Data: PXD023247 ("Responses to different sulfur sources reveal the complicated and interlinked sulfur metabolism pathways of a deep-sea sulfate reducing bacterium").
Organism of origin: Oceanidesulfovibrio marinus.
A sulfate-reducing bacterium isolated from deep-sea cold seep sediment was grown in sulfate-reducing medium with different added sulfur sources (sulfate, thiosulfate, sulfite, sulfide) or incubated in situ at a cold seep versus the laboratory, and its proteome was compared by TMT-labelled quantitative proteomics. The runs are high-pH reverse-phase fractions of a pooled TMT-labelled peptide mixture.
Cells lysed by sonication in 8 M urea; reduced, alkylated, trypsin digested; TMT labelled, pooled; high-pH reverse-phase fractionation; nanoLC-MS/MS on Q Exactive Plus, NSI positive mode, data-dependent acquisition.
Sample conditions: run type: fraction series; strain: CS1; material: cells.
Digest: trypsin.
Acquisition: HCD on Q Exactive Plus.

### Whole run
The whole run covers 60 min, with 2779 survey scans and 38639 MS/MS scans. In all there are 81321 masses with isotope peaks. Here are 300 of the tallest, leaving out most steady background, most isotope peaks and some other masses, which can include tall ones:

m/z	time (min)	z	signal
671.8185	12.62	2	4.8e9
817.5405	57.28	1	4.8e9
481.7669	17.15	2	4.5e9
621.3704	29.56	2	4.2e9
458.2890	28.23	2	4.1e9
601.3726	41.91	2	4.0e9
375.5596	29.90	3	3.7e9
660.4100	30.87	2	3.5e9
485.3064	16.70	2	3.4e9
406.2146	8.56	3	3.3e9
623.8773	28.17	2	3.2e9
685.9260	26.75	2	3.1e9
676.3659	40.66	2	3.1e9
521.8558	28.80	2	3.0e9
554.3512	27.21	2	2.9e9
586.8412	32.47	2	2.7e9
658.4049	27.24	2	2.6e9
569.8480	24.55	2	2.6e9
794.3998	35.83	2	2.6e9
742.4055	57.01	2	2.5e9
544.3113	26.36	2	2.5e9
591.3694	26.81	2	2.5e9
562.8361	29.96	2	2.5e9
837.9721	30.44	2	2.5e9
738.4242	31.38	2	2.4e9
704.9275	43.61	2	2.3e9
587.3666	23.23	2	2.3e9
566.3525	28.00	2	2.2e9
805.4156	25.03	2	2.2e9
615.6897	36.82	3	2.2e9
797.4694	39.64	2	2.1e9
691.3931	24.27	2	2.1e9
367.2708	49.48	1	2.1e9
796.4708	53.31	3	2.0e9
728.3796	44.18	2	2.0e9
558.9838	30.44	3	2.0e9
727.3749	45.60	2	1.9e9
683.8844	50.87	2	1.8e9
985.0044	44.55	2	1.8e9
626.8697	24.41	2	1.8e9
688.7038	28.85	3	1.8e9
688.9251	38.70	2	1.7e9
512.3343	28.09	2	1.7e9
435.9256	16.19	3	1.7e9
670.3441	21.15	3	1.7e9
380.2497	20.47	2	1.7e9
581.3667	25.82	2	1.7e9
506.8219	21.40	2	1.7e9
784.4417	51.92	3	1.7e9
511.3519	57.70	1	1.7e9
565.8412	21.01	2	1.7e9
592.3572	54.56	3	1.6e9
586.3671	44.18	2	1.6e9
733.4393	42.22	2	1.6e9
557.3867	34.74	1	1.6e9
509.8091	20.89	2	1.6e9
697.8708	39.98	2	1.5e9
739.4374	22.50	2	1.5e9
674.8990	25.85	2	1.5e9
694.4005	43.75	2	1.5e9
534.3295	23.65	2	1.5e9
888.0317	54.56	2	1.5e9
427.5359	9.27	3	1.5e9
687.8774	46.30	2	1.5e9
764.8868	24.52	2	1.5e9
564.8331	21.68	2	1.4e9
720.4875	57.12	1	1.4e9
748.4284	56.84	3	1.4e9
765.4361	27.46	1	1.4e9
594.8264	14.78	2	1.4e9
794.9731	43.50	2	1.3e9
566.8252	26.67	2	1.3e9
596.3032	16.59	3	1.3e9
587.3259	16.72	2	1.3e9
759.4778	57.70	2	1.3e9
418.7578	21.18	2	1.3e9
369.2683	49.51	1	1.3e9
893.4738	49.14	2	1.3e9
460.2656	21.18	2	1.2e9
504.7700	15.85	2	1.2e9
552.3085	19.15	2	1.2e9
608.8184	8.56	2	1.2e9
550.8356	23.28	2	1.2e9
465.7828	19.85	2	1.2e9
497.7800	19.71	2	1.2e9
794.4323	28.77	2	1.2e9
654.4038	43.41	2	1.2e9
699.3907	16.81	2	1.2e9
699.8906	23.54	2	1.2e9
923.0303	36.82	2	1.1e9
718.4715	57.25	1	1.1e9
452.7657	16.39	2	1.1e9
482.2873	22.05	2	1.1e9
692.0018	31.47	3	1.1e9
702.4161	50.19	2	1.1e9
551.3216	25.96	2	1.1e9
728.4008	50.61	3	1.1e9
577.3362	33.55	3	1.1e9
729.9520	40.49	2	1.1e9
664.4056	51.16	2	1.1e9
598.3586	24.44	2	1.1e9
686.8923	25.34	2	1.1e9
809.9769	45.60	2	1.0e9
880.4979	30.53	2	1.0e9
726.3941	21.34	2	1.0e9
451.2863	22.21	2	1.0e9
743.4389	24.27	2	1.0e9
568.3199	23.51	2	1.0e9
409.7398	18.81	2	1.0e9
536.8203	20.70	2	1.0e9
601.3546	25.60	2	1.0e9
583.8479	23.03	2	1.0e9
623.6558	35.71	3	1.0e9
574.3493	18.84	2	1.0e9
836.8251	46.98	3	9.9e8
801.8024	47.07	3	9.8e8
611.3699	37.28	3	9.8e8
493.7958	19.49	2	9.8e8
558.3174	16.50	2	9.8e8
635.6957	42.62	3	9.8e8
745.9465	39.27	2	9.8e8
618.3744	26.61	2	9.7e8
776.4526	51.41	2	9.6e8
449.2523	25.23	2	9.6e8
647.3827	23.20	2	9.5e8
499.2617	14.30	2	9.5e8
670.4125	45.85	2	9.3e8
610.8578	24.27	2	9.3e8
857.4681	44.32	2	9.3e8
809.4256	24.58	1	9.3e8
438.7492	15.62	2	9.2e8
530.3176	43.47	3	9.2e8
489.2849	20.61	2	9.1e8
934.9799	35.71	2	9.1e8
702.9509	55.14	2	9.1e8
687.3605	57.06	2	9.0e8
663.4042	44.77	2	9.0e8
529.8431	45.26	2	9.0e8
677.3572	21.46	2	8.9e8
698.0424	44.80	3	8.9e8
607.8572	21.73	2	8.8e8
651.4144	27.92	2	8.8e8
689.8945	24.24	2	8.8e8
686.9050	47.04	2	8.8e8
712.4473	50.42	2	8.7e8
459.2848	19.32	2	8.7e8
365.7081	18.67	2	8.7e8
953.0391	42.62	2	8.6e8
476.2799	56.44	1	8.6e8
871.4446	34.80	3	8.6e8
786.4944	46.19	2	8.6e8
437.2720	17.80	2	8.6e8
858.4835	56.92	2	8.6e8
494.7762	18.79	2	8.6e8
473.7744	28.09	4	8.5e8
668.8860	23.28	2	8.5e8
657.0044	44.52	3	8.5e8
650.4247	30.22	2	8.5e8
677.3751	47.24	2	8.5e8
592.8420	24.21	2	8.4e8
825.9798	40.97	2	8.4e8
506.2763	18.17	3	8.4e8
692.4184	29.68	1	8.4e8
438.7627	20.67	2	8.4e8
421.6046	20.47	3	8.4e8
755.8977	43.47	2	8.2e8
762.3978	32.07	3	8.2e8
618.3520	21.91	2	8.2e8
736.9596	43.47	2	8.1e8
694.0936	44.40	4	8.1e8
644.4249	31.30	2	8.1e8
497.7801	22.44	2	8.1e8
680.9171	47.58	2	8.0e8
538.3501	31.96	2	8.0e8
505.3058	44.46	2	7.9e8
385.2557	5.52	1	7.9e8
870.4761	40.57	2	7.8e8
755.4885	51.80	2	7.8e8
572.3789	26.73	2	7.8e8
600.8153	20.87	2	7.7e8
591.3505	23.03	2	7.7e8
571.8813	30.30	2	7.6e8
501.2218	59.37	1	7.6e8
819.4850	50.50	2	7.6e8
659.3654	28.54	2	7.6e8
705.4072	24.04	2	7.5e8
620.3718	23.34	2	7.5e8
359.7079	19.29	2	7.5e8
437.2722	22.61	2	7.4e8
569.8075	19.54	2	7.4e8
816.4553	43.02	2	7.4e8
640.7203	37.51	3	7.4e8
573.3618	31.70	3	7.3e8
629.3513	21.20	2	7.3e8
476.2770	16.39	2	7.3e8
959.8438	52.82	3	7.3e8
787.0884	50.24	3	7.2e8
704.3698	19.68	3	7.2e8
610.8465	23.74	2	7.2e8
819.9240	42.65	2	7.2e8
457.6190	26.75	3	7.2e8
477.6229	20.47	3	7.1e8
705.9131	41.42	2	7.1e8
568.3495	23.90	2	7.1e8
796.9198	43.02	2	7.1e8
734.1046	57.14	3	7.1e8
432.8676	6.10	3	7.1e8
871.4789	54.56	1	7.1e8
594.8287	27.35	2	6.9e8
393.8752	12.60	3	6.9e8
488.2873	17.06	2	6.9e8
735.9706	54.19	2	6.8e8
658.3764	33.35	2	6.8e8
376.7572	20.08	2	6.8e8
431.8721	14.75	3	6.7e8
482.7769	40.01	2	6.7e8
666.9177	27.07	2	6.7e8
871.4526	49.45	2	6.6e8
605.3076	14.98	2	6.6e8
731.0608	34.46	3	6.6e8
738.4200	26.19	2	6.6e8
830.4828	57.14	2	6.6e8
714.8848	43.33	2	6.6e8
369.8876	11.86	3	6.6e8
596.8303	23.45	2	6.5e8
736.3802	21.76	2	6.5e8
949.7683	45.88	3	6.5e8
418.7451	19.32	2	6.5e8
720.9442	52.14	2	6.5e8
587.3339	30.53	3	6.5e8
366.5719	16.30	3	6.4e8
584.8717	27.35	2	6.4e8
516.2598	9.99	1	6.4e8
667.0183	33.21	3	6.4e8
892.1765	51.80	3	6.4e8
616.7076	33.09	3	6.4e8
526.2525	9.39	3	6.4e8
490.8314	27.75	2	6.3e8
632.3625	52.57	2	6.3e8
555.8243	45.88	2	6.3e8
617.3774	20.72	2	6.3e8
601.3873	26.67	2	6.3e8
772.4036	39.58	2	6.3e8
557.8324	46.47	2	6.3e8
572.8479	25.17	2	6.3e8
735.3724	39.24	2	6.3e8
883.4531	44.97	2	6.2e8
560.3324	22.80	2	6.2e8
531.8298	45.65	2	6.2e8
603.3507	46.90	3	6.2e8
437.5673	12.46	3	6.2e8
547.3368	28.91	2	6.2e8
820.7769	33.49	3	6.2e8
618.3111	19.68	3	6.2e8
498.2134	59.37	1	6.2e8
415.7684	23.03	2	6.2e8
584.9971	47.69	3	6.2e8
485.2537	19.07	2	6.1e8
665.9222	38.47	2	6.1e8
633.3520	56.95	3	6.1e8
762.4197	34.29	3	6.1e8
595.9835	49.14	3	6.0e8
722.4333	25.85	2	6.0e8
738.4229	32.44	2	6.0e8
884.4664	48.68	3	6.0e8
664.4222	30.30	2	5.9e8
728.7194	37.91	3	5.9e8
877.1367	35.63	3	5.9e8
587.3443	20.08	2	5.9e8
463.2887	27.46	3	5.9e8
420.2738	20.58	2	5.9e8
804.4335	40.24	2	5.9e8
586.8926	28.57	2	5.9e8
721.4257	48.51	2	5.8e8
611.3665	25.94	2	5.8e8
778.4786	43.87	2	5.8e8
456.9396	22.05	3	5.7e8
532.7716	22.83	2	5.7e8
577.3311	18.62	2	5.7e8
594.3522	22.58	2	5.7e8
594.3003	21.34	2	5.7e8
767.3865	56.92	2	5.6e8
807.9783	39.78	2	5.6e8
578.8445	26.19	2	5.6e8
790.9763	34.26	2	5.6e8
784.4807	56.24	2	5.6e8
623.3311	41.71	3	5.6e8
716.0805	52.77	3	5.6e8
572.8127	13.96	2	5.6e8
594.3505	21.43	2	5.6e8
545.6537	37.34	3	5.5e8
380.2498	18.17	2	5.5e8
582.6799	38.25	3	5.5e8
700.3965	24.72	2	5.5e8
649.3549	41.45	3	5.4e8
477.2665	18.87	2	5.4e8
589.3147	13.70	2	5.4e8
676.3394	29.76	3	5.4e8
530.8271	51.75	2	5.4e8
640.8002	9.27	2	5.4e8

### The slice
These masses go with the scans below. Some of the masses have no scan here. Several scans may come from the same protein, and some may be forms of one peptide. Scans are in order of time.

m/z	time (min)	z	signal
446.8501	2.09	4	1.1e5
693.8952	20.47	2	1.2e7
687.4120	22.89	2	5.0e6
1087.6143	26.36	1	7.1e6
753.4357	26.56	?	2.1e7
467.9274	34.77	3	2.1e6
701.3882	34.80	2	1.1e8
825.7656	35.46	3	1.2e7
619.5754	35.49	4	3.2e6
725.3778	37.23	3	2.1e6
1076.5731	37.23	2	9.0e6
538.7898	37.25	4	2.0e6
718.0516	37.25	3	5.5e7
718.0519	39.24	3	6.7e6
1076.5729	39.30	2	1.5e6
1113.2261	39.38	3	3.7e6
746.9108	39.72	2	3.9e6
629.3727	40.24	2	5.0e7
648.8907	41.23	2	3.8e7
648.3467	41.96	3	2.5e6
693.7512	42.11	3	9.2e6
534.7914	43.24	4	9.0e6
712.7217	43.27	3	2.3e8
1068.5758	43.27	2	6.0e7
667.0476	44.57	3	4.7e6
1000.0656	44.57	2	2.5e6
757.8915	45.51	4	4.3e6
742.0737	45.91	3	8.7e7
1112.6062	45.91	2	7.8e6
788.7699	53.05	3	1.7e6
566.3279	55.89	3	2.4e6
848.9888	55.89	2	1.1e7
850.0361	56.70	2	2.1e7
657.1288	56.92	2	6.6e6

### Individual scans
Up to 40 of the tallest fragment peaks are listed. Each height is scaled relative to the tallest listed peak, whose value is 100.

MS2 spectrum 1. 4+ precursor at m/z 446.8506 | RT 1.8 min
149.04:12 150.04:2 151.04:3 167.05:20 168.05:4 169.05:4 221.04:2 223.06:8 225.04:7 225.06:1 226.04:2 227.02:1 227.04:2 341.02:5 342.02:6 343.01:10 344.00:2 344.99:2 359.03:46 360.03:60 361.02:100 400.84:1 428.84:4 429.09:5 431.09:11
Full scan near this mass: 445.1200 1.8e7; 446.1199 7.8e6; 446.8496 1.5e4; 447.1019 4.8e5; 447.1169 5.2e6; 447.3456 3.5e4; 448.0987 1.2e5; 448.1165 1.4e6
Assigned peaks: nothing assigned
Peptide call: no confident match

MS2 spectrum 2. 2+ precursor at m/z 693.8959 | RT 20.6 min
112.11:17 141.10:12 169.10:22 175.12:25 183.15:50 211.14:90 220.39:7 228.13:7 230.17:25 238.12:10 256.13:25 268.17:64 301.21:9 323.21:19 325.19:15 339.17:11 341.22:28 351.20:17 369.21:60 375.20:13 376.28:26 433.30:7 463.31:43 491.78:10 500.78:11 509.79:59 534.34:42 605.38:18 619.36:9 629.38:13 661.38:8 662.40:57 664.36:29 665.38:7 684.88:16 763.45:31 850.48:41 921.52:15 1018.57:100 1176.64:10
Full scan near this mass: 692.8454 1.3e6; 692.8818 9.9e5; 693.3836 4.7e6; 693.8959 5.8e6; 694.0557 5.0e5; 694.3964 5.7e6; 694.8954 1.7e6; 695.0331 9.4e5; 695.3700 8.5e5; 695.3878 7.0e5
Assigned peaks: nothing assigned
Peptide call: unidentified

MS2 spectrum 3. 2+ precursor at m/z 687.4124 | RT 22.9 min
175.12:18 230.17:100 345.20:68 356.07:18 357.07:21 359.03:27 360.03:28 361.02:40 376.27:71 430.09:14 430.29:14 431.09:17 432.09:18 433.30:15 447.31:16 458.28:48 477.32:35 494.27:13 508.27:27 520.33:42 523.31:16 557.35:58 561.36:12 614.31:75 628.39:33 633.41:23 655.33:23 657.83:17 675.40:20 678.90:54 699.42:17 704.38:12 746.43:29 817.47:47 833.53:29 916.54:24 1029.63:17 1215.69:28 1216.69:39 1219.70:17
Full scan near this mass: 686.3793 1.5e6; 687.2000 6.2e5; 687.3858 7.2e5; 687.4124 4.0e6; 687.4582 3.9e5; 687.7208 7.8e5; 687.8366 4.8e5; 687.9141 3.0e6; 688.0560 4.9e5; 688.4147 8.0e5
Assigned peaks: 376.27: y(1); 447.31: y(2); 561.36: y(3); 675.40: y(4); 746.43: y(5); 817.47: y(6); 916.54: y(7); 1029.63: y(8); 345.20: b(1); 458.28: b(2); 557.35: b(3); 628.39: b(4); 699.42: b(5); 430.29: a(2); 678.90: precursor-17(2+); 230.17: intact tag
Peptide call: (tmt)-DLVAANNAK(tmt) - high
Source protein: histidine kinase (DQK91_14535, A0A6P1ZHZ0)

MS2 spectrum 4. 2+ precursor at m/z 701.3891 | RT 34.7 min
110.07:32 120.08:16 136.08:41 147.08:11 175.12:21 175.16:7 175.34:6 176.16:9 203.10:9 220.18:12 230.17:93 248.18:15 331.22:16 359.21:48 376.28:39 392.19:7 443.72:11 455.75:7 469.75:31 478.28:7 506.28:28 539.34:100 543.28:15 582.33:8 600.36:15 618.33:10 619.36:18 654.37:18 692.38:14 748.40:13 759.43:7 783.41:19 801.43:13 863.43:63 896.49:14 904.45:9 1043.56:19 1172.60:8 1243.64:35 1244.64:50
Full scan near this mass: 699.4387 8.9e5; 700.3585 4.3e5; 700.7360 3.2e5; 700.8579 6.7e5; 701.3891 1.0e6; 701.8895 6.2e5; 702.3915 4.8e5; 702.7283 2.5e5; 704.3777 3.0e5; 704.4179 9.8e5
Assigned peaks: 376.28: y(1); 539.34: y(2); 654.37: y(3); 783.41: y(4); 896.49: y(5); 1043.56: y(6); 359.21: b(1); 506.28: b(2); 619.36: b(3); 748.40: b(4); 863.43: b(5); 331.22: a(1); 478.28: a(2); 692.38: precursor-18(2+); 120.08: immonium F; 136.08: immonium Y; 230.17: intact tag
Peptide call: (tmt)-EFIEDYK(tmt) - high
Source protein: ABC transporter substrate-binding protein (DQK91_13695, A0A6P1ZF97)

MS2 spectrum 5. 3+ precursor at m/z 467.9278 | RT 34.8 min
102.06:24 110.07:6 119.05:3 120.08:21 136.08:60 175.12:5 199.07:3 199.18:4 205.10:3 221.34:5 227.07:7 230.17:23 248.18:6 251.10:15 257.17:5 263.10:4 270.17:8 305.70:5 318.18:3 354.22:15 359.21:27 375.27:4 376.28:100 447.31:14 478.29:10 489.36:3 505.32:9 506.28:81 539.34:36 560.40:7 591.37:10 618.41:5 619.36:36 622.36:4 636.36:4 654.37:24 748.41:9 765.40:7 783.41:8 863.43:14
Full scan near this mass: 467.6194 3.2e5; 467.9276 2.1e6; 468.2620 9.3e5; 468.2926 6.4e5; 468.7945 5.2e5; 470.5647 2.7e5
The same neutral mass as scan 4, in a different charge state and at about the same time. Shared peaks include that scan's b(2), b(3), b(4), b(5), y(1), y(2), y(3) and y(4).
Assigned peaks: 376.28: y(1); 539.34: y(2); 270.17: y(2)(2+); 654.37: y(3); 783.41: y(4); 359.21: b(1); 506.28: b(2); 619.36: b(3); 748.41: b(4); 863.43: b(5); 636.36: y(3)-18; 765.40: y(4)-18; 478.29: a(2); 591.37: a(3); 102.06: immonium E; 120.08: immonium F; 136.08: immonium Y; 230.17: intact tag
Peptide call: (tmt)-EFIEDYK(tmt) - high
Source protein: ABC transporter substrate-binding protein (DQK91_13695, A0A6P1ZF97)

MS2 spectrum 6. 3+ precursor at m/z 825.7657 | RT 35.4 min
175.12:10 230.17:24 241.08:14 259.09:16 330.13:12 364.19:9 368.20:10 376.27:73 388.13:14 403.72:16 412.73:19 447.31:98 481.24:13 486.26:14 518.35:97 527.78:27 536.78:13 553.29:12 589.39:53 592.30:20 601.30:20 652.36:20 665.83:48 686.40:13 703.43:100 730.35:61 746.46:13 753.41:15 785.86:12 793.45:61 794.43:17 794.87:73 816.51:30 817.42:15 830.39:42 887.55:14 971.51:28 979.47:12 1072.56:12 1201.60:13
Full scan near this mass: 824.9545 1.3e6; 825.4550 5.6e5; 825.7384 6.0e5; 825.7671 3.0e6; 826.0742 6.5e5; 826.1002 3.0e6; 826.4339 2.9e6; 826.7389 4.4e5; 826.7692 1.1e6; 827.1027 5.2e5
Assigned peaks: 376.27: y(1); 447.31: y(2); 518.35: y(3); 589.39: y(4); 703.43: y(5); 816.51: y(6); 887.55: y(7); 553.29: b(3); 652.36: b(4); 753.41: b(5); 412.73: b(6)(2+); 971.51: b(7); 486.26: b(7)(2+); 1072.56: b(8); 536.78: b(8)(2+); 1201.60: b(9); 601.30: b(9)(2+); 665.83: b(10)(2+); 730.35: b(11)(2+); 794.87: b(12)(2+); 830.39: b(13)(2+); 979.47: b(16)(2+); 686.40: y(5)-17; 368.20: b(5)-18(2+); 403.72: b(6)-18(2+); 527.78: b(8)-18(2+); 592.30: b(9)-18(2+); 785.86: b(12)-18(2+); 241.08: int EE-18; 259.09: int EE; 330.13: int EEA; 388.13: int EEE; 230.17: intact tag
Peptide call: (tmt)-GHEVTAFTEEEEAINAAAK(tmt) - high
Source protein: Response regulator (DQK91_21260, A0A6P1Z9X3)

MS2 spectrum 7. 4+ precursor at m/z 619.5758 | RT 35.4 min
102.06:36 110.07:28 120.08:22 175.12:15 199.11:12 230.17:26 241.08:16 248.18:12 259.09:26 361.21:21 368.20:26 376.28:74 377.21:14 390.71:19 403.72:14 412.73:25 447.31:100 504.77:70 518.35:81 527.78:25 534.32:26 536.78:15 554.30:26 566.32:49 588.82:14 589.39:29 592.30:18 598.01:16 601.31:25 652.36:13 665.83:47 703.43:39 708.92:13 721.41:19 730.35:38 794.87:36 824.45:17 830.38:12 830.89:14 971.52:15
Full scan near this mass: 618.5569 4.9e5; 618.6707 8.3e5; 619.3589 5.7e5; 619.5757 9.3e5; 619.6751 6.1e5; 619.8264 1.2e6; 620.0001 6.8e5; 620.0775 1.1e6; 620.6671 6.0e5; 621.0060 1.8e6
Same neutral mass as scan 6, at another charge and at about the same time. Recurring here: scan 6's b(11)(2+), b(12)(2+), b(13)(2+), y(1), y(2), y(3), y(4) and y(5).
Assigned peaks: 376.28: y(1); 447.31: y(2); 518.35: y(3); 589.39: y(4); 703.43: y(5); 652.36: b(4); 377.21: b(5)(2+); 824.45: b(6); 412.73: b(6)(2+); 971.52: b(7); 536.78: b(8)(2+); 601.31: b(9)(2+); 665.83: b(10)(2+); 730.35: b(11)(2+); 794.87: b(12)(2+); 830.38: b(13)(2+); 368.20: b(5)-18(2+); 403.72: b(6)-18(2+); 527.78: b(8)-18(2+); 592.30: b(9)-18(2+); 241.08: int EE-18; 259.09: int EE; 102.06: immonium E; 110.07: immonium H; 120.08: immonium F; 230.17: intact tag; 830.89: b(13)(2+) M+1
Peptide call: (tmt)-GHEVTAFTEEEEAINAAAK(tmt) - high
Source protein: Response regulator (DQK91_21260, A0A6P1Z9X3)

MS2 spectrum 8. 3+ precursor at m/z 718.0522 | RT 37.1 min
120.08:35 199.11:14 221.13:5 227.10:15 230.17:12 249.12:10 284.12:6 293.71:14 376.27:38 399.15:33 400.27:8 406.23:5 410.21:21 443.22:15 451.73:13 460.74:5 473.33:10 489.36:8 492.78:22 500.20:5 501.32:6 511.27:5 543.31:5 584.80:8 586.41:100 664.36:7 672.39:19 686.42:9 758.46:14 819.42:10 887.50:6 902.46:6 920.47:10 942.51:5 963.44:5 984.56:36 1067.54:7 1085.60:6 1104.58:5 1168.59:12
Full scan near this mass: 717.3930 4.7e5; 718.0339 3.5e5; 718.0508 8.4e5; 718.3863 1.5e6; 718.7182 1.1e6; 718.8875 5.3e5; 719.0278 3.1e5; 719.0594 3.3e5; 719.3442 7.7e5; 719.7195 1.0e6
Assigned peaks: 376.27: y(1); 489.36: y(2); 586.41: y(3); 293.71: y(3)(2+); 758.46: y(5); 887.50: y(6); 984.56: y(7); 492.78: y(7)(2+); 1085.60: y(8); 543.31: y(8)(2+); 400.27: b(2); 501.32: b(3); 672.39: b(5); 819.42: b(6); 920.47: b(7); 1067.54: b(8); 1168.59: b(9); 902.46: b(7)-18; 1104.58: b(9)-64; 473.33: a(3); 199.11: int TP; 221.13: int TF-28; 227.10: int PE; 249.12: int TF; 284.12: int PEG; 399.15: int PEGD; 120.08: immonium F; 230.17: intact tag
Peptide call: (tmt)-GITGNM(ox)TFTPEGDPIK(tmt) - high
Source protein: ABC transporter substrate-binding protein (DQK91_13695, A0A6P1ZF97)

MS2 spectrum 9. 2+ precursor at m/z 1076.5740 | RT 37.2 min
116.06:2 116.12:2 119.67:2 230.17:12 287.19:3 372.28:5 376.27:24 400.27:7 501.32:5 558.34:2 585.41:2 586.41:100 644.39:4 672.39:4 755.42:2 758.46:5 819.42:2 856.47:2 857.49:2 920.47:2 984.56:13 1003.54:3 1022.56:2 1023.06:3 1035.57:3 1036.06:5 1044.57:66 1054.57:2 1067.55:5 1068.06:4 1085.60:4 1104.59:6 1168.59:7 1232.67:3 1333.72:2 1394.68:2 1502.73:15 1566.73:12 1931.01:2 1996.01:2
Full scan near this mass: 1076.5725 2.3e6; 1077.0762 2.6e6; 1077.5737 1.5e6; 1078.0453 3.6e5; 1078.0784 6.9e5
The same neutral mass as scan 8, at another charge and at about the same time. Shared peaks include that scan's b(6), b(7), b(9), y(1), y(3), y(5), y(7) and y(8).
Assigned peaks: 376.27: y(1); 586.41: y(3); 758.46: y(5); 984.56: y(7); 1085.60: y(8); 1232.67: y(9); 1333.72: y(10); 287.19: b(1); 400.27: b(2); 501.32: b(3); 558.34: b(4); 672.39: b(5); 819.42: b(6); 920.47: b(7); 1168.59: b(9); 1394.68: b(11); 1566.73: b(13); 755.42: b(6)-64; 856.47: b(7)-64; 1003.54: b(8)-64; 1104.59: b(9)-64; 1502.73: b(13)-64; 372.28: a(2); 644.39: a(5); 1044.57: precursor-64(2+); 1068.06: precursor-17(2+); 230.17: intact tag
Peptide call: (tmt)-GITGNM(ox)TFTPEGDPIK(tmt) - high
Source protein: ABC transporter substrate-binding protein (DQK91_13695, A0A6P1ZF97)

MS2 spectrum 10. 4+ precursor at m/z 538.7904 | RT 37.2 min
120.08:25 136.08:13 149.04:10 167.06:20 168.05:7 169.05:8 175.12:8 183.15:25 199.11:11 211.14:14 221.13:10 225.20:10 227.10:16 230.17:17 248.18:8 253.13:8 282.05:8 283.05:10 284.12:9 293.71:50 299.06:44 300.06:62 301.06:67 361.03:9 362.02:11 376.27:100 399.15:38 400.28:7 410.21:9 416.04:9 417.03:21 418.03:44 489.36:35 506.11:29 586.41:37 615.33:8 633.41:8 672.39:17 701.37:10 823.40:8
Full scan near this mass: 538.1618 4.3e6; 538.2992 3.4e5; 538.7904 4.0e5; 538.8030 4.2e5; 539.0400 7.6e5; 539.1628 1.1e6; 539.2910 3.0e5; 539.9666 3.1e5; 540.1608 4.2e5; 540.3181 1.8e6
Same neutral mass as scan 9, at another charge and at about the same time. Shared peaks include that scan's b(2), b(5), y(1) and y(3).
Assigned peaks: 376.27: y(1); 489.36: y(2); 586.41: y(3); 293.71: y(3)(2+); 400.28: b(2); 672.39: b(5); 284.12: int PEG; 399.15: int PEGD; 120.08: immonium F; 230.17: intact tag
Peptide call: (tmt)-GITGNM(ox)TFTPEGDPIK(tmt) - fairly high
Source protein: ABC transporter substrate-binding protein (DQK91_13695, A0A6P1ZF97)

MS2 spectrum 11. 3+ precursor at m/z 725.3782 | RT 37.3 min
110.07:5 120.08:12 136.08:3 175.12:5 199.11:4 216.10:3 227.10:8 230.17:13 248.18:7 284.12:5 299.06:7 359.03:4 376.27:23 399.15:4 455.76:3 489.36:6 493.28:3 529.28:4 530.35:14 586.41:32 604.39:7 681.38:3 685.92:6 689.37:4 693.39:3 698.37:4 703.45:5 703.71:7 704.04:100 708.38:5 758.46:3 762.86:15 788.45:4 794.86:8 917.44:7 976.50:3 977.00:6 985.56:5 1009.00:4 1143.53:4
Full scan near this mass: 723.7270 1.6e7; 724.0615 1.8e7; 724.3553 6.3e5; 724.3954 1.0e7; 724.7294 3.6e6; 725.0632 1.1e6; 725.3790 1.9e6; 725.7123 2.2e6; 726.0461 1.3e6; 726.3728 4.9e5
Assigned peaks: 376.27: y(1); 489.36: y(2); 586.41: y(3); 758.46: y(5); 704.04: precursor-64(3+); 120.08: immonium F; 230.17: intact tag
Peptide call: (tmt)-GITGNM(ox)TFTPEGDPIK(tmt) + a sodium ion in place of a proton (+21.982 Da) (site open) - low
Source protein: ABC transporter substrate-binding protein (DQK91_13695, A0A6P1ZF97), if the peptide is right

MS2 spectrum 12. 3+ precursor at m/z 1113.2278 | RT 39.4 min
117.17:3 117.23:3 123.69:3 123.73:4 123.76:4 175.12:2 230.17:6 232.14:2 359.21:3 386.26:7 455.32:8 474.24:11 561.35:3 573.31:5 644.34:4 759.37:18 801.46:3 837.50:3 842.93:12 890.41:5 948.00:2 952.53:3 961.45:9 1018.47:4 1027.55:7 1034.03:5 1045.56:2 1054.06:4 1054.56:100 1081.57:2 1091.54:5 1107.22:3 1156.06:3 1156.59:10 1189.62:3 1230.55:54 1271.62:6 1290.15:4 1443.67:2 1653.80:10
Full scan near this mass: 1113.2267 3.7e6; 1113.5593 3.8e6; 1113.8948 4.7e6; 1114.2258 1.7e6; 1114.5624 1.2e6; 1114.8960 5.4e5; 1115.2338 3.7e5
Assigned peaks: 175.12: y(1); 232.14: y(2); 801.46: y(7); 1027.55: y(9); 1156.59: y(10); 1271.62: y(11); 1443.67: y(13); 1653.80: y(15); 1054.56: y(17)(2+); 1290.15: y(22)(2+); 359.21: b(1); 474.24: b(2); 573.31: b(3); 644.34: b(4); 759.37: b(5); 890.41: b(6); 961.45: b(7); 1018.47: b(8); 1230.55: b(10); 842.93: b(12)(2+); 948.00: b(14)(2+); 1034.03: b(16)(2+); 1091.54: b(17)(2+); 1156.06: b(18)(2+); 1045.56: y(17)-18(2+); 1107.22: precursor-18(3+); 455.32: int PK(tmt); 837.50: int PK(tmt)PLGD; 230.17: intact tag
Peptide call: (tmt)-EDVADMAGPDPK(tmt)PLGDDEPEQQSLLGR - high
Source protein: Exodeoxyribonuclease 7 small subunit (xseB, A0A6P1ZF82)

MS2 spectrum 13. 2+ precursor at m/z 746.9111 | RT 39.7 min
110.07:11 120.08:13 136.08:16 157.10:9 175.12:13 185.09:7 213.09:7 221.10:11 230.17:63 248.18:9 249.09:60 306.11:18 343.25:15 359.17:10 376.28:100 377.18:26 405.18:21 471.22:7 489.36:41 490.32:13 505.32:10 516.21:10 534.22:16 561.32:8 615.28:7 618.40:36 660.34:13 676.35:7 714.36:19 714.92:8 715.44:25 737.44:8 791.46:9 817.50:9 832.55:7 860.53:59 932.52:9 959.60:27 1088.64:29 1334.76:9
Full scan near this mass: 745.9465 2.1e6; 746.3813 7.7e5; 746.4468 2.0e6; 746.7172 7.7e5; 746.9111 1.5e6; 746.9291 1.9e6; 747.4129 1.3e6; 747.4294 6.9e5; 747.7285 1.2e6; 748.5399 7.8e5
Assigned peaks: 376.28: y(1); 489.36: y(2); 618.40: y(3); 860.53: y(5); 959.60: y(6); 1088.64: y(7); 249.09: b(2); 306.11: b(3); 405.18: b(4); 534.22: b(5); 185.09: b(2)-64; 516.21: b(5)-18; 615.28: b(6)-18; 221.10: a(2); 377.18: a(4); 157.10: int GV; 230.17: intact tag
Peptide call: M(ox)TGVEVLEEIK(tmt) - high
Source protein: Response regulator (DQK91_21260, A0A6P1Z9X3)

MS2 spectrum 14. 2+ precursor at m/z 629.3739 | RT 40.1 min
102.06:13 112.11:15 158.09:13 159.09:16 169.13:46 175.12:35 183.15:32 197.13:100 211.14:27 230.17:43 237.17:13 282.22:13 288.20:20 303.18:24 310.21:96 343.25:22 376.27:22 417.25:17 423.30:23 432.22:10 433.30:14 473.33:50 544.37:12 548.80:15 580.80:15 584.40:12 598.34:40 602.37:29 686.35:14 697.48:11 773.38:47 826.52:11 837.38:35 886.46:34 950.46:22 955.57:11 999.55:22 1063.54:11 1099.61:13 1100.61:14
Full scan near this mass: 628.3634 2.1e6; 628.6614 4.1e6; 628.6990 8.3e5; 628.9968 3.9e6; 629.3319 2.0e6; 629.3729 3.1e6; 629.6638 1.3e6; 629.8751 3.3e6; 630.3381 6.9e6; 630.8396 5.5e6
Assigned peaks: 175.12: y(1); 303.18: y(3); 432.22: y(4); 343.25: b(1); 584.40: b(3); 697.48: b(4); 826.52: b(5); 955.57: b(6); 158.09: y(1)-17; 102.06: immonium E; 230.17: intact tag
Peptide call: (tmt)-LQLLEEAGR - fairly high
Source protein: CBS domain-containing protein (DQK91_06255, A0A6P1ZJS4)

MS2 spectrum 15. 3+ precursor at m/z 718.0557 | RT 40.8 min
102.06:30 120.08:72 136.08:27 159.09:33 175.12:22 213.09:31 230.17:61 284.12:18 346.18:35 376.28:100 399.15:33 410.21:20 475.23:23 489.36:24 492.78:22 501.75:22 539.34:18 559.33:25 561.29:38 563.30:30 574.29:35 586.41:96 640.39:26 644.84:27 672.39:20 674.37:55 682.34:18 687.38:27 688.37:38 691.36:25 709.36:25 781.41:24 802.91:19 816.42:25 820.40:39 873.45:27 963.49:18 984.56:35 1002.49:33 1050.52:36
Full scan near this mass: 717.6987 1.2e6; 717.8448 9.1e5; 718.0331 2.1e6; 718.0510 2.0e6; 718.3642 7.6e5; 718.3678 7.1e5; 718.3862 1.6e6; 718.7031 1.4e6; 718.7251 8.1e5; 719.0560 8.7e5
The same precursor as scan 8, but 4 min later. The peaks in common include that scan's b(5), y(1), y(2), y(3), y(7) and y(7)(2+).
Assigned peaks: 376.28: y(1); 489.36: y(2); 586.41: y(3); 984.56: y(7); 492.78: y(7)(2+); 672.39: b(5); 1050.52: b(8)-17; 284.12: int PEG; 399.15: int PEGD; 102.06: immonium E; 120.08: immonium F; 230.17: intact tag
Peptide call: (tmt)-GITGNM(ox)TFTPEGDPIK(tmt) - fairly high
Source protein: ABC transporter substrate-binding protein (DQK91_13695, A0A6P1ZF97)

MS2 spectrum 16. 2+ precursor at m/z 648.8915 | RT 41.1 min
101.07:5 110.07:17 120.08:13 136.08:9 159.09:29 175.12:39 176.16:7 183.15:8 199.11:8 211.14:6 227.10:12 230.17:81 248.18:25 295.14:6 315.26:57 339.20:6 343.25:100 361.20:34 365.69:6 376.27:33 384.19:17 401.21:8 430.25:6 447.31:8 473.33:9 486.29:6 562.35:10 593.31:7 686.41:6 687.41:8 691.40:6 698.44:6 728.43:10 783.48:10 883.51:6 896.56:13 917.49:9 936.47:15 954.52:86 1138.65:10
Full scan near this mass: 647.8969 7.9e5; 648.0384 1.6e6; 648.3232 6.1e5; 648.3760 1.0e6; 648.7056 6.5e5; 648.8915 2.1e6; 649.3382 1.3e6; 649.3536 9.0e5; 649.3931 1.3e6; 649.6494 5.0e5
Assigned peaks: 175.12: y(1); 401.21: y(3); 728.43: y(6); 954.52: y(8); 343.25: b(1); 783.48: b(5); 896.56: b(6); 384.19: y(3)-17; 315.26: a(1); 183.15: int LP-28; 199.11: int PE-28; 211.14: int LP; 227.10: int PE; 230.17: intact tag
Peptide call: (tmt)-IPETLLPER - high
Source protein: CBS domain-containing protein (DQK91_06255, A0A6P1ZJS4)

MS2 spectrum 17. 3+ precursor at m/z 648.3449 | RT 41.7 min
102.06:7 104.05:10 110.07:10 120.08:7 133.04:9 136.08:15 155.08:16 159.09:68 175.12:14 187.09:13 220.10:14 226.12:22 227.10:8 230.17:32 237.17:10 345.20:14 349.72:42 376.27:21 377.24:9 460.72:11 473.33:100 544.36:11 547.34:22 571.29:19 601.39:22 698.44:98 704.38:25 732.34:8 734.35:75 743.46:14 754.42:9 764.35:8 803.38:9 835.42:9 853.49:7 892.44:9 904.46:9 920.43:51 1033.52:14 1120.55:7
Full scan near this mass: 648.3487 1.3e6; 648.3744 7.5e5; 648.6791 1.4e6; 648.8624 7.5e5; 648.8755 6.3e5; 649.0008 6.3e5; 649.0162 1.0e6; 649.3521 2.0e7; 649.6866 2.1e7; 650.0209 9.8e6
Assigned peaks: 175.12: y(1); 754.42: y(6); 853.49: y(7); 764.35: b(5); 104.05: immonium M; 110.07: immonium H; 230.17: intact tag
Peptide call: (tmt)-SQGM(ox)DLNVVTDILHR - low / (tmt)-PIGPC(cam)ISNPC(cam)VSRTR - very low
The fragments do not clearly separate these candidates.
Source protein: CBS domain-containing protein (DQK91_06255, A0A6P1ZJS4), if the peptide is right

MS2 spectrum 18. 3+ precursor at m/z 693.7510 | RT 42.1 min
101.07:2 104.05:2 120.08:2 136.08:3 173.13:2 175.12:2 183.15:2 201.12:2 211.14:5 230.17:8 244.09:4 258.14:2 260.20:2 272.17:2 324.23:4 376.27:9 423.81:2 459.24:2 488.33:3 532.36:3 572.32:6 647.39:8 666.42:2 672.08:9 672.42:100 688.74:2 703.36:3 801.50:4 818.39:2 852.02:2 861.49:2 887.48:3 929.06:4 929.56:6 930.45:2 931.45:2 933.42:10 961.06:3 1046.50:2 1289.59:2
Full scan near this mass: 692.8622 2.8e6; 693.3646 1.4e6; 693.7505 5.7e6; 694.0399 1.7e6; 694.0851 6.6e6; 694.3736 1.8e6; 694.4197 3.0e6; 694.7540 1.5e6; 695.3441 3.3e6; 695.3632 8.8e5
Assigned peaks: 376.27: y(1); 423.81: y(3)(2+); 488.33: y(4)(2+); 801.50: y(10)(2+); 852.02: y(11)(2+); 672.42: precursor-64(3+); 104.05: immonium M; 230.17: intact tag
Peptide call: (tmt)-M(ox)TGVEVLEEIK(tmt)K(tmt) - fairly high
Source protein: Response regulator (DQK91_21260, A0A6P1Z9X3)

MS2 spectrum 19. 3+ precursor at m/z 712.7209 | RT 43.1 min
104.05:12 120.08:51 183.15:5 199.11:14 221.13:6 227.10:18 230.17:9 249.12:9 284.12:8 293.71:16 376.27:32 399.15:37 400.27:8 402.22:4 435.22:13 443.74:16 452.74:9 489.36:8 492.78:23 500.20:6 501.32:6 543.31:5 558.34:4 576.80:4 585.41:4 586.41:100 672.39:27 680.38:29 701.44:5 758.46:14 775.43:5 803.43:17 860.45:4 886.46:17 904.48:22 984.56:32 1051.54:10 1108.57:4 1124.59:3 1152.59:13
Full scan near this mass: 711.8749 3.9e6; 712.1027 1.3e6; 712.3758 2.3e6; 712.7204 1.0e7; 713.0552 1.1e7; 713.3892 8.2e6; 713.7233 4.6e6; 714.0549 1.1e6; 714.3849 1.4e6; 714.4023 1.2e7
Compared with scan 10, the neutral mass is about 15.99 Da lighter. Shared peaks include scan 10's b(2), b(5), y(1), y(2), y(3) and y(3)(2+).
Assigned peaks: 376.27: y(1); 489.36: y(2); 586.41: y(3); 293.71: y(3)(2+); 701.44: y(4); 758.46: y(5); 984.56: y(7); 492.78: y(7)(2+); 543.31: y(8)(2+); 400.27: b(2); 501.32: b(3); 558.34: b(4); 672.39: b(5); 803.43: b(6); 904.48: b(7); 1051.54: b(8); 1152.59: b(9); 886.46: b(7)-18; 775.43: a(6); 1124.59: a(9); 199.11: int TP; 221.13: int TF-28; 227.10: int PE; 249.12: int TF; 284.12: int PEG; 399.15: int PEGD; 104.05: immonium M; 120.08: immonium F; 230.17: intact tag
Peptide call: (tmt)-GITGNMTFTPEGDPIK(tmt) - high
Source protein: ABC transporter substrate-binding protein (DQK91_13695, A0A6P1ZF97)

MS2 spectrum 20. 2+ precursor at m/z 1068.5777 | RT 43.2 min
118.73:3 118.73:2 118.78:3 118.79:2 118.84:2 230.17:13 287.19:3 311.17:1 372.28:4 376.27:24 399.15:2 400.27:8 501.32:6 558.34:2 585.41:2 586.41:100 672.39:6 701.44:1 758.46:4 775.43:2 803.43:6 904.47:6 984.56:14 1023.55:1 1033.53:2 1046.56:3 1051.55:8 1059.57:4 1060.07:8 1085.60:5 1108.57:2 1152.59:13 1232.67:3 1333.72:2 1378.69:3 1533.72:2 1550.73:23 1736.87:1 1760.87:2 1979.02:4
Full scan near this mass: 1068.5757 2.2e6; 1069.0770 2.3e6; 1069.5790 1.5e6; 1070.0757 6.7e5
Same neutral mass as scan 19, in a different charge state and at about the same time. The peaks in common include scan 19's b(7), b(8), b(9), y(1), y(3), y(4), y(5) and y(7).
Assigned peaks: 376.27: y(1); 586.41: y(3); 701.44: y(4); 758.46: y(5); 984.56: y(7); 1085.60: y(8); 1232.67: y(9); 1333.72: y(10); 1736.87: y(14); 287.19: b(1); 400.27: b(2); 501.32: b(3); 558.34: b(4); 672.39: b(5); 803.43: b(6); 904.47: b(7); 1051.55: b(8); 1152.59: b(9); 1378.69: b(11); 1550.73: b(13); 1760.87: b(15); 1033.53: b(8)-18; 1533.72: b(13)-17; 372.28: a(2); 775.43: a(6); 1023.55: a(8); 1059.57: precursor-18(2+); 1060.07: precursor-17(2+); 399.15: int PEGD; 230.17: intact tag
Peptide call: (tmt)-GITGNMTFTPEGDPIK(tmt) - high
Source protein: ABC transporter substrate-binding protein (DQK91_13695, A0A6P1ZF97)

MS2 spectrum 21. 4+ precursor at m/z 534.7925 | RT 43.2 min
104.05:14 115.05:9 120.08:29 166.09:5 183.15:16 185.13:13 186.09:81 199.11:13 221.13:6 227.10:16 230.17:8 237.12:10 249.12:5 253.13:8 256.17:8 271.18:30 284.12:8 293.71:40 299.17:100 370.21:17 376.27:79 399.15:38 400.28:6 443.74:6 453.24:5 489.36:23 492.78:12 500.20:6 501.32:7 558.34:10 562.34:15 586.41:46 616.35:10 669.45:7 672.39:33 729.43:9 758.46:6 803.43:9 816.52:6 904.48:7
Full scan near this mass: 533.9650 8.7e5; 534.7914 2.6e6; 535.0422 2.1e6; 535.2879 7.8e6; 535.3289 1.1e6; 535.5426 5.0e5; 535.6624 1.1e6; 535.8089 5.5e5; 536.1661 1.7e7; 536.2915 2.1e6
Same neutral mass as scan 19, at another charge and at about the same time. Shared peaks include that scan's b(6), b(7), y(1), y(2), y(3), y(3)(2+), y(5) and y(7)(2+).
Assigned peaks: 376.27: y(1); 489.36: y(2); 586.41: y(3); 293.71: y(3)(2+); 758.46: y(5); 492.78: y(7)(2+); 400.28: b(2); 501.32: b(3); 558.34: b(4); 672.39: b(5); 803.43: b(6); 904.48: b(7); 199.11: int TP; 221.13: int TF-28; 227.10: int PE; 249.12: int TF; 284.12: int PEG; 399.15: int PEGD; 104.05: immonium M; 120.08: immonium F; 230.17: intact tag
Peptide call: (tmt)-GITGNMTFTPEGDPIK(tmt) - high
Source protein: ABC transporter substrate-binding protein (DQK91_13695, A0A6P1ZF97)

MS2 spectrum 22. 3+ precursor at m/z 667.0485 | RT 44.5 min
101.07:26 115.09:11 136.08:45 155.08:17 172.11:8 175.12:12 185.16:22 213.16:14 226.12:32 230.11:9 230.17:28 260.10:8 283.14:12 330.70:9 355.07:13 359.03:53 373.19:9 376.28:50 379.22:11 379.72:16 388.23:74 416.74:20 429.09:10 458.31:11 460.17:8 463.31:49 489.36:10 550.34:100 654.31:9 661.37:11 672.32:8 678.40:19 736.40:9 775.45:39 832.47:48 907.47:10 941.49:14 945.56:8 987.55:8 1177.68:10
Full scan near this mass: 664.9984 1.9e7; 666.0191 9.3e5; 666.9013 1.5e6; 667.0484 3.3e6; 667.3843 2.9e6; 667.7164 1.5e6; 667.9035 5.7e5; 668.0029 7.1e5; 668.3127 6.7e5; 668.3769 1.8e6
Assigned peaks: 376.28: y(1); 463.31: y(2); 550.34: y(3); 678.40: y(4); 775.45: y(5); 388.23: y(5)(2+); 832.47: y(6); 416.74: y(6)(2+); 945.56: y(7); 213.16: b(2); 672.32: b(6); 941.49: b(9); 330.70: y(4)-18(2+); 379.22: y(5)-18(2+); 379.72: y(5)-17(2+); 654.31: b(6)-18; 185.16: a(2); 661.37: precursor-17(3+); 155.08: int GP; 226.12: int PQ; 230.11: int TQ; 283.14: int GPQ; 460.17: int TQDD; 101.07: immonium Q; 230.17: intact tag
Peptide call: LVTQDDVLGIIGPQSSK(tmt) - high
Source protein: ABC transporter substrate-binding protein (DQK91_13695, A0A6P1ZF97)

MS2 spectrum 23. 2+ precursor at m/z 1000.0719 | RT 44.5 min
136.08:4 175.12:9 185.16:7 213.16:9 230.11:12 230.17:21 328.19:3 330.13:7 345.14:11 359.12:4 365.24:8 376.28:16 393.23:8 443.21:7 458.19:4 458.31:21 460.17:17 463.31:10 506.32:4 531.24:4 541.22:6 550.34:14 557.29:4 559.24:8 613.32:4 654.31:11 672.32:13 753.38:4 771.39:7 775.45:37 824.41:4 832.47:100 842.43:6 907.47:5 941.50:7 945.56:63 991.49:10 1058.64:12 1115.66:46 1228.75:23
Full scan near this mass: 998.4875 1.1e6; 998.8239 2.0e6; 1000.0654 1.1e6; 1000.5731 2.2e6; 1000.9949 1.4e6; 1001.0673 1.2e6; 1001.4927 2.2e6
Same neutral mass as scan 22, in a different charge state and at about the same time. Shared peaks include that scan's b(6), b(9), y(1), y(2), y(3), y(5), y(6) and y(7).
Assigned peaks: 376.28: y(1); 463.31: y(2); 550.34: y(3); 775.45: y(5); 832.47: y(6); 945.56: y(7); 1058.64: y(8); 1115.66: y(9); 1228.75: y(10); 213.16: b(2); 557.29: b(5); 672.32: b(6); 771.39: b(7); 941.50: b(9); 654.31: b(6)-18; 753.38: b(7)-18; 185.16: a(2); 230.11: int TQ; 328.19: int DVL; 330.13: int DDV; 345.14: int TQD; 359.12: int QDD; 443.21: int DDVL; 458.19: int QDDV; 460.17: int TQDD; 230.17: intact tag
Peptide call: LVTQDDVLGIIGPQSSK(tmt) - high
Source protein: ABC transporter substrate-binding protein (DQK91_13695, A0A6P1ZF97)

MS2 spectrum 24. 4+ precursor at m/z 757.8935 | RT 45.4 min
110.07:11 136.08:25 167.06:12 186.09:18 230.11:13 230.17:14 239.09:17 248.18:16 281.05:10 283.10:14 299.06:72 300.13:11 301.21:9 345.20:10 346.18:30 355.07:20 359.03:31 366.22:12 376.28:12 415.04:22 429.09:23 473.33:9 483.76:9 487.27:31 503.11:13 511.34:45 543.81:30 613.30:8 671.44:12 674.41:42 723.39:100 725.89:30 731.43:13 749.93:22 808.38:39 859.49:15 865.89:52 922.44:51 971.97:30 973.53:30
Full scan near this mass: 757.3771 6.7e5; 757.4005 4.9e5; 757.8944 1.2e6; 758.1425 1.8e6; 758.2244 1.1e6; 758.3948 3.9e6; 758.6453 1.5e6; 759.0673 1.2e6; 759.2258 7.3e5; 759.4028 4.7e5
Assigned peaks: nothing assigned
Peptide call: no confident match

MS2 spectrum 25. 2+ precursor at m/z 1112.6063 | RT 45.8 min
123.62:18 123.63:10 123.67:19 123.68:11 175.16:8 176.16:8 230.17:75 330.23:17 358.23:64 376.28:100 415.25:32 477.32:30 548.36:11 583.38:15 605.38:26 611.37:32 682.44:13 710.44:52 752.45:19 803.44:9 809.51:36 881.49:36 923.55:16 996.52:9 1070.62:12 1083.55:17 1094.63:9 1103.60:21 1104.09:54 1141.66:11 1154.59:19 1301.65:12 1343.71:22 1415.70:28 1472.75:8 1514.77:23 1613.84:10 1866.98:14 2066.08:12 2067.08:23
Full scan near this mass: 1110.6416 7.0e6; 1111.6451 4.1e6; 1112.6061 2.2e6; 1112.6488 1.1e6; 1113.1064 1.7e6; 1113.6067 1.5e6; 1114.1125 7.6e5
Assigned peaks: 376.28: y(1); 477.32: y(2); 548.36: y(3); 605.38: y(4); 752.45: y(5); 881.49: y(6); 996.52: y(7); 1083.55: y(8); 1154.59: y(9); 1301.65: y(10); 1415.70: y(11); 1514.77: y(12); 1613.84: y(13); 1866.98: y(16); 358.23: b(1); 415.25: b(2); 611.37: b(4); 710.44: b(5); 809.51: b(6); 923.55: b(7); 1070.62: b(8); 1141.66: b(9); 1343.71: b(11); 1472.75: b(12); 330.23: a(1); 583.38: a(4); 682.44: a(5); 1103.60: precursor-18(2+); 1104.09: precursor-17(2+); 230.17: intact tag
Peptide call: (tmt)-QGPVVVNFASDEFGATK(tmt) - high
Source protein: ABC transporter substrate-binding protein (DQK91_13695, A0A6P1ZF97)

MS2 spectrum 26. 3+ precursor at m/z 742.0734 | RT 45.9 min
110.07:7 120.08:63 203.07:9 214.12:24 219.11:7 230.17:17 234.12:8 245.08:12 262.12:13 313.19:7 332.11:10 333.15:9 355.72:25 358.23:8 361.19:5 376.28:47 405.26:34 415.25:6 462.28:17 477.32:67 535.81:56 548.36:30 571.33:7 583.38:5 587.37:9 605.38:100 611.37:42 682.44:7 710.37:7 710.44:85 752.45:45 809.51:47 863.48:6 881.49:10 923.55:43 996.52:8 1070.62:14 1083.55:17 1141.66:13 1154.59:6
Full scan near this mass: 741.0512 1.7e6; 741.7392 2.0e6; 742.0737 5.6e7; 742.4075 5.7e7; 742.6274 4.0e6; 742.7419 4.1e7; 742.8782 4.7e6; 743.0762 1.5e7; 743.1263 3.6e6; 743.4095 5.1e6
The same neutral mass as scan 25, in a different charge state and at about the same time. Recurring here: scan 25's y(2), y(3), y(4), y(5), y(6), y(7), y(8) and y(9).
Assigned peaks: 376.28: y(1); 477.32: y(2); 548.36: y(3); 605.38: y(4); 752.45: y(5); 881.49: y(6); 996.52: y(7); 1083.55: y(8); 1154.59: y(9); 358.23: b(1); 415.25: b(2); 611.37: b(4); 710.44: b(5); 809.51: b(6); 923.55: b(7); 1070.62: b(8); 1141.66: b(9); 587.37: y(4)-18; 863.48: y(6)-18; 583.38: a(4); 682.44: a(5); 203.07: int SD; 214.12: int VN; 219.11: int FA; 234.12: int NF-28; 245.08: int DE; 262.12: int NF; 313.19: int VVN; 332.11: int SDE; 333.15: int NFA; 361.19: int VNF; 120.08: immonium F; 230.17: intact tag
Peptide call: (tmt)-QGPVVVNFASDEFGATK(tmt) - high
Source protein: ABC transporter substrate-binding protein (DQK91_13695, A0A6P1ZF97)

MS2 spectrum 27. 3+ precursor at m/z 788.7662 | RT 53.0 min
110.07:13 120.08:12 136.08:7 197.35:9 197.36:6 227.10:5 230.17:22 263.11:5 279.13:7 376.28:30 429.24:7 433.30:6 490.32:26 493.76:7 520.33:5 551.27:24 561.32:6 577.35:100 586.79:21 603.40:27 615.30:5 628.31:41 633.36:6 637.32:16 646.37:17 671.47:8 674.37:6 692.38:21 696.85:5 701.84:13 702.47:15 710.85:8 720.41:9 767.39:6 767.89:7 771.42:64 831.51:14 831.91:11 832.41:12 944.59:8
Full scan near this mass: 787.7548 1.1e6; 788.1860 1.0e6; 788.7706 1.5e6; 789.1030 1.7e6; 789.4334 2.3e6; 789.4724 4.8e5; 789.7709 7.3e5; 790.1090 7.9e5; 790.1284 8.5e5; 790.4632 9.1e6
Assigned peaks: 376.28: y(1); 490.32: y(2); 603.40: y(3); 702.47: y(4); 831.51: y(5); 944.59: y(6); 720.41: b(4); 429.24: b(5)(2+); 493.76: b(6)(2+); 551.27: b(7)(2+); 586.79: b(8)(2+); 637.32: b(9)(2+); 710.85: b(10)(2+); 767.39: b(11)(2+); 831.91: b(12)(2+); 628.31: b(9)-18(2+); 701.84: b(10)-18(2+); 110.07: immonium H; 120.08: immonium F; 230.17: intact tag; 767.89: b(11)(2+) M+1; 832.41: b(12)(2+) M+1
Peptide call: (tmt)-FETLHEDATFLEVLNK(tmt) - high
Source protein: Chloride channel protein (E8L03_02185, A0ABX6NKL1)

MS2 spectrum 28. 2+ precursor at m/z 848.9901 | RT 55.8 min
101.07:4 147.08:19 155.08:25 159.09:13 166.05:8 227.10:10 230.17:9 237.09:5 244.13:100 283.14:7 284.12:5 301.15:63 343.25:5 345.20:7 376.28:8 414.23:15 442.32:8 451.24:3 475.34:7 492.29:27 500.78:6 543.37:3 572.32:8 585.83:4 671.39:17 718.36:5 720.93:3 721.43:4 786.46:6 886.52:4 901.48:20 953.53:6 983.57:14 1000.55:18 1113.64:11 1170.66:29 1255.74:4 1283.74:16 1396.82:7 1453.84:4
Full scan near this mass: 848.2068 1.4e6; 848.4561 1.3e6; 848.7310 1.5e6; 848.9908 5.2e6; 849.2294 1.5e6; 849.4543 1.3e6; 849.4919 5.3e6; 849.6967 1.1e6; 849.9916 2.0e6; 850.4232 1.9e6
Assigned peaks: 147.08: y(1); 244.13: y(2); 301.15: y(3); 414.23: y(4); 343.25: b(1); 442.32: b(2); 543.37: b(3); 786.46: b(5); 901.48: b(6); 1000.55: b(7); 1113.64: b(8); 1170.66: b(9); 1283.74: b(10); 1396.82: b(11); 1453.84: b(12); 227.10: y(2)-17; 283.14: y(3)-18; 284.12: y(3)-17; 1255.74: a(10); 155.08: int GP; 101.07: immonium Q; 230.17: intact tag
Peptide call: (tmt)-LVTQDDVLGIIGPQ - high
Source protein: ABC transporter substrate-binding protein (DQK91_13695, A0A6P1ZF97)

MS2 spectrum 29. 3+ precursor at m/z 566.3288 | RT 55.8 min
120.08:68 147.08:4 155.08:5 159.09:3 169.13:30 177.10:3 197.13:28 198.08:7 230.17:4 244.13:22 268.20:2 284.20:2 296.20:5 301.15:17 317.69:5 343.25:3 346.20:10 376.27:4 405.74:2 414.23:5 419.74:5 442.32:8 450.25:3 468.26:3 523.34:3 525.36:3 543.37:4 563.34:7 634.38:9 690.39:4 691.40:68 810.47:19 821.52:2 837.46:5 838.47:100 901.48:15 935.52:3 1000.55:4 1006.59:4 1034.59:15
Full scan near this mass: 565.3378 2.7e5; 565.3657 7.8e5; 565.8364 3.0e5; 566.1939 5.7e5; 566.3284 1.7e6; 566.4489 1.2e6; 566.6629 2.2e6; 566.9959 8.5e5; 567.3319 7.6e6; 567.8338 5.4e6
Same neutral mass as scan 28, at another charge and at about the same time. Recurring here: scan 28's b(2), b(3), b(6), b(7), y(1), y(2), y(3) and y(4).
Assigned peaks: 147.08: y(1); 244.13: y(2); 301.15: y(3); 414.23: y(4); 343.25: b(1); 442.32: b(2); 543.37: b(3); 901.48: b(6); 1000.55: b(7); 525.36: b(3)-18; 230.17: intact tag
Peptide call: (tmt)-LVTQDDVLGIIGPQ - high
Source protein: ABC transporter substrate-binding protein (DQK91_13695, A0A6P1ZF97)

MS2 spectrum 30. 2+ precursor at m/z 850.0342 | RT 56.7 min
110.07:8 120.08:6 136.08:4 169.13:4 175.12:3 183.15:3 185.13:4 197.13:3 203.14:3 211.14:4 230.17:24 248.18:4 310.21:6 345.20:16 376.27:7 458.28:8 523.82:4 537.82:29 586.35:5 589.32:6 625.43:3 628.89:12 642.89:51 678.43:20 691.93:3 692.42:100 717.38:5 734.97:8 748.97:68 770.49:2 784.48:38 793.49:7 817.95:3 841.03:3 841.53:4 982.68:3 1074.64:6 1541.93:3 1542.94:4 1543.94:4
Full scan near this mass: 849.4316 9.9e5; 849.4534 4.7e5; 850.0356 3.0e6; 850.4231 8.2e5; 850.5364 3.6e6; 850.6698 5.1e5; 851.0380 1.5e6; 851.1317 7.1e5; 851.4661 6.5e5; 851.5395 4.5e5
Assigned peaks: nothing assigned
Peptide call: unassigned

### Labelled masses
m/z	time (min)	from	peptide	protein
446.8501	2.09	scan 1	unassigned	-
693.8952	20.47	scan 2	unassigned	-
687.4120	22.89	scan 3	(tmt)-DLVAANNAK(tmt)	histidine kinase (A0A6P1ZHZ0)
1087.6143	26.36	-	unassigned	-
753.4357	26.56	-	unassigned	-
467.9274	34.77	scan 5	(tmt)-EFIEDYK(tmt)	ABC transporter substrate-binding protein (A0A6P1ZF97)
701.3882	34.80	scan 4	(tmt)-EFIEDYK(tmt)	ABC transporter substrate-binding protein (A0A6P1ZF97)
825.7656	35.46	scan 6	(tmt)-GHEVTAFTEEEEAINAAAK(tmt)	Response regulator (A0A6P1Z9X3)
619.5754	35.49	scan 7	(tmt)-GHEVTAFTEEEEAINAAAK(tmt)	Response regulator (A0A6P1Z9X3)
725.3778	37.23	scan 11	(tmt)-GITGNM(ox)TFTPEGDPIK(tmt), carrying a sodium ion in place of a proton (+21.982 Da) at an undetermined site (only a guess)	ABC transporter substrate-binding protein (A0A6P1ZF97), if the peptide is right
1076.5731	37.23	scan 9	(tmt)-GITGNM(ox)TFTPEGDPIK(tmt)	ABC transporter substrate-binding protein (A0A6P1ZF97)
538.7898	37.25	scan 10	(tmt)-GITGNM(ox)TFTPEGDPIK(tmt)	ABC transporter substrate-binding protein (A0A6P1ZF97)
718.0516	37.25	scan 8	(tmt)-GITGNM(ox)TFTPEGDPIK(tmt)	ABC transporter substrate-binding protein (A0A6P1ZF97)
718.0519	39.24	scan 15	(tmt)-GITGNM(ox)TFTPEGDPIK(tmt)	ABC transporter substrate-binding protein (A0A6P1ZF97)
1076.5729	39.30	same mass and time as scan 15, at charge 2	(tmt)-GITGNM(ox)TFTPEGDPIK(tmt)	ABC transporter substrate-binding protein (A0A6P1ZF97)
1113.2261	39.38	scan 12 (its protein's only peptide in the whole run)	(tmt)-EDVADMAGPDPK(tmt)PLGDDEPEQQSLLGR	xseB (rests on one peptide)
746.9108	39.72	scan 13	M(ox)TGVEVLEEIK(tmt)	Response regulator (A0A6P1Z9X3)
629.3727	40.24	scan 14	(tmt)-LQLLEEAGR	CBS domain-containing protein (A0A6P1ZJS4)
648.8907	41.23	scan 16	(tmt)-IPETLLPER	CBS domain-containing protein (A0A6P1ZJS4)
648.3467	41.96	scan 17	(tmt)-SQGM(ox)DLNVVTDILHR (uncertain)	CBS domain-containing protein (A0A6P1ZJS4), if the peptide is right
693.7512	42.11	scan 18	(tmt)-M(ox)TGVEVLEEIK(tmt)K(tmt)	Response regulator (A0A6P1Z9X3)
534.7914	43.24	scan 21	(tmt)-GITGNMTFTPEGDPIK(tmt)	ABC transporter substrate-binding protein (A0A6P1ZF97)
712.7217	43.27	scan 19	(tmt)-GITGNMTFTPEGDPIK(tmt)	ABC transporter substrate-binding protein (A0A6P1ZF97)
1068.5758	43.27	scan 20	(tmt)-GITGNMTFTPEGDPIK(tmt)	ABC transporter substrate-binding protein (A0A6P1ZF97)
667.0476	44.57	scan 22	LVTQDDVLGIIGPQSSK(tmt)	ABC transporter substrate-binding protein (A0A6P1ZF97)
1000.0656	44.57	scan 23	LVTQDDVLGIIGPQSSK(tmt)	ABC transporter substrate-binding protein (A0A6P1ZF97)
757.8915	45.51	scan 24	unassigned	-
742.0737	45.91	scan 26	(tmt)-QGPVVVNFASDEFGATK(tmt)	ABC transporter substrate-binding protein (A0A6P1ZF97)
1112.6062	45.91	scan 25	(tmt)-QGPVVVNFASDEFGATK(tmt)	ABC transporter substrate-binding protein (A0A6P1ZF97)
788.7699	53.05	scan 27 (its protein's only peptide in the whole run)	(tmt)-FETLHEDATFLEVLNK(tmt)	Chloride channel protein (A0ABX6NKL1) (rests on one peptide)
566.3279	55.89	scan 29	(tmt)-LVTQDDVLGIIGPQ	ABC transporter substrate-binding protein (A0A6P1ZF97)
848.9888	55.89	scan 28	(tmt)-LVTQDDVLGIIGPQ	ABC transporter substrate-binding protein (A0A6P1ZF97)
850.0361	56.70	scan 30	unassigned	-
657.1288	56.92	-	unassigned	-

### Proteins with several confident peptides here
- Scans 4, 5, 8, 9, 10, 15, 19, 20, 21, 22, 23, 25, 26, 28 and 29: 5 peptides of ABC transporter substrate-binding protein (DQK91_13695, A0A6P1ZF97). These scans cover residues 90-106, 149-165, 289-295 and 349-364 of its 385 residues. Scan 11 may belong here too.
- Scans 6, 7, 13 and 18: 3 peptides of Response regulator (DQK91_21260, A0A6P1Z9X3). These scans cover residues 25-43 and 58-69 of its 119 residues.
- Scans 14 and 16: 2 peptides of CBS domain-containing protein (DQK91_06255, A0A6P1ZJS4). These scans cover residues 453-461 and 481-489 of its 917 residues. Scan 17 may belong here too.